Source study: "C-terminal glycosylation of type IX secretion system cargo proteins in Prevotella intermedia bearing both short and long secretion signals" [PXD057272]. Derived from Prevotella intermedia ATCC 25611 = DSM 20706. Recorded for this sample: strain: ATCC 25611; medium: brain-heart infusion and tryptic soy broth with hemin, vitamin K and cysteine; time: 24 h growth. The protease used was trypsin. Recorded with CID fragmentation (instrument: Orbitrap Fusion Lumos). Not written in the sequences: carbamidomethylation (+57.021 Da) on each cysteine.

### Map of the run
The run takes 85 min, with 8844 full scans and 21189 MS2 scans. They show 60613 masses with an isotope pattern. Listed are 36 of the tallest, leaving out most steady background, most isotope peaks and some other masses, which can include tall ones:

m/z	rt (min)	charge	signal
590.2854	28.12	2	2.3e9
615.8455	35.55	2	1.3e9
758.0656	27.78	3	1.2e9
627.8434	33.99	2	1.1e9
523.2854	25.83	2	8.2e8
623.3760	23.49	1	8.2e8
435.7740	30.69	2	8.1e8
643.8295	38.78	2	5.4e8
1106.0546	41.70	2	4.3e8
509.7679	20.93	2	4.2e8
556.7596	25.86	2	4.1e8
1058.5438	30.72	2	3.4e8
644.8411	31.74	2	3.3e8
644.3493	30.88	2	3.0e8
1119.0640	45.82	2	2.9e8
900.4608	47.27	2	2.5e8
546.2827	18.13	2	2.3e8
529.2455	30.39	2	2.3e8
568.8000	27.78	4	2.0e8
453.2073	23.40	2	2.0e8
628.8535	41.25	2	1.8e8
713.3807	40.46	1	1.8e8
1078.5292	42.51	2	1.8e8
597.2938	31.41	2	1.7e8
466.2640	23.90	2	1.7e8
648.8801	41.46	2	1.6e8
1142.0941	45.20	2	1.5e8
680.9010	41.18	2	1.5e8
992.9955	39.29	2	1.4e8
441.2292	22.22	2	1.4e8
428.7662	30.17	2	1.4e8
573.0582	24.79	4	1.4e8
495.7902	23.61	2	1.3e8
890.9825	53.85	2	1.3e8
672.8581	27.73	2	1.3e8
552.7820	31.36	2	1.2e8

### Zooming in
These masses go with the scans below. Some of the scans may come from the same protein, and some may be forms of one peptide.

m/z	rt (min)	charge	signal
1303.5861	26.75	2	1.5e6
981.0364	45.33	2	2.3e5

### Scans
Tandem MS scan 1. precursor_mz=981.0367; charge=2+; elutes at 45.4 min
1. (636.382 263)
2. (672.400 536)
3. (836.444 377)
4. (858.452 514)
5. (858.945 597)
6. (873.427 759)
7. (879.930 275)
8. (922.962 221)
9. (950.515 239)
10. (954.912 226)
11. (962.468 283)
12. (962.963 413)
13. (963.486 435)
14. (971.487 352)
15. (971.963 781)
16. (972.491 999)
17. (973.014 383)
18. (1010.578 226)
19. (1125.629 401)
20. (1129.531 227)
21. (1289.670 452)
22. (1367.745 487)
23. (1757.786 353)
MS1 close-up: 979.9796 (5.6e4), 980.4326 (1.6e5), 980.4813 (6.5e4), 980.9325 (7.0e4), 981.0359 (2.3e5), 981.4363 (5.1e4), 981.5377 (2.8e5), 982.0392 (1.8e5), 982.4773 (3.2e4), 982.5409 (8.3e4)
Explained peaks:
ion	m/z
y7	836.44
y11	1289.67
b6	672.40
b10	1125.63
b12 +EI	1367.75
b15++ +YNA	858.45
Assignment: RTSLITPIQDEIYNAVK
Conf.: 0.90
Competing matches: none in contention
From: Outer membrane protein H (PI172_0086, A0AAD1BFQ7)

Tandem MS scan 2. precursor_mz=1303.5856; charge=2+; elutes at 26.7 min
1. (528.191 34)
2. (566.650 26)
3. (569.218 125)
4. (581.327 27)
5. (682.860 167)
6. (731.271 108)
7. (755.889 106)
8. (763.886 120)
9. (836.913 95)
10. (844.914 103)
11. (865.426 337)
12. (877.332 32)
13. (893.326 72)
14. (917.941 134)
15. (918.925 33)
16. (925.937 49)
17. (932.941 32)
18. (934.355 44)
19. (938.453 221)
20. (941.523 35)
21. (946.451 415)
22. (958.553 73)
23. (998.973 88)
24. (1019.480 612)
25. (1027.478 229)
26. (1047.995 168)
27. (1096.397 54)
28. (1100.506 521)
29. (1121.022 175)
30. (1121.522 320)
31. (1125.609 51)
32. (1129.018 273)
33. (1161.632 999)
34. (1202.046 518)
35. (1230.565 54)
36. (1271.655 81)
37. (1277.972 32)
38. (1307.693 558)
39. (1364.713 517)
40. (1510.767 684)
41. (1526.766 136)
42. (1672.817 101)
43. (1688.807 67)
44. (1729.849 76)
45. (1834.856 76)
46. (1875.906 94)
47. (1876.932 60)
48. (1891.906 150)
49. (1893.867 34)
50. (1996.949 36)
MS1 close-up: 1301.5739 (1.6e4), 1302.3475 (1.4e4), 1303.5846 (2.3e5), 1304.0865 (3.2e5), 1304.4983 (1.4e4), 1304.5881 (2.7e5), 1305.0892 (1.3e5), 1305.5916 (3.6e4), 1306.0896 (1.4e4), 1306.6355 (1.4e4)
Explained peaks: no assignments
Assignment: no confident match

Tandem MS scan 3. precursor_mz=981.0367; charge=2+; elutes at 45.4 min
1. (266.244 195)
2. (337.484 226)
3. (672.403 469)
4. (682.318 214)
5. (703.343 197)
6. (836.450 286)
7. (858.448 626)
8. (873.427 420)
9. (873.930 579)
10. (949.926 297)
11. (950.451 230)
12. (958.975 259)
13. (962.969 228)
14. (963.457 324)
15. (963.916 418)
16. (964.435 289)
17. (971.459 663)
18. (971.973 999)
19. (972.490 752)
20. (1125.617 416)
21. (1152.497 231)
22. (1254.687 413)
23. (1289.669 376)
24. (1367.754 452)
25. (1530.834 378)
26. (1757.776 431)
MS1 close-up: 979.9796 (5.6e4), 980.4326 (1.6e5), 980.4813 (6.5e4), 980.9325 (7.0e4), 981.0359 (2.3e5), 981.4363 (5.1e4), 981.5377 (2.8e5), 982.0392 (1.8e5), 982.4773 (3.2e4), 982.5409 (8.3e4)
Same precursor as scan 1 and at about the same time. Recurring here: that scan's b6, b10, b12, b15++, y7 and y11.
Explained peaks:
ion	m/z
y7	836.45
y11	1289.67
b6	672.40
b10	1125.62
b11 +E	1254.69
b12 +I	1367.75
b13 +Y	1530.83
b15++ +NA	858.45
Assignment: RTSLITPIQDEIYNAVK
Conf.: 0.90
Competing matches: none in contention
From: Outer membrane protein H (PI172_0086, A0AAD1BFQ7)

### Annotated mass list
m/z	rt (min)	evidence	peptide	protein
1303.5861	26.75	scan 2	unlabelled	-
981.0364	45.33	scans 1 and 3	RTSLITPIQDEIYNAVK	Outer membrane protein H (A0AAD1BFQ7)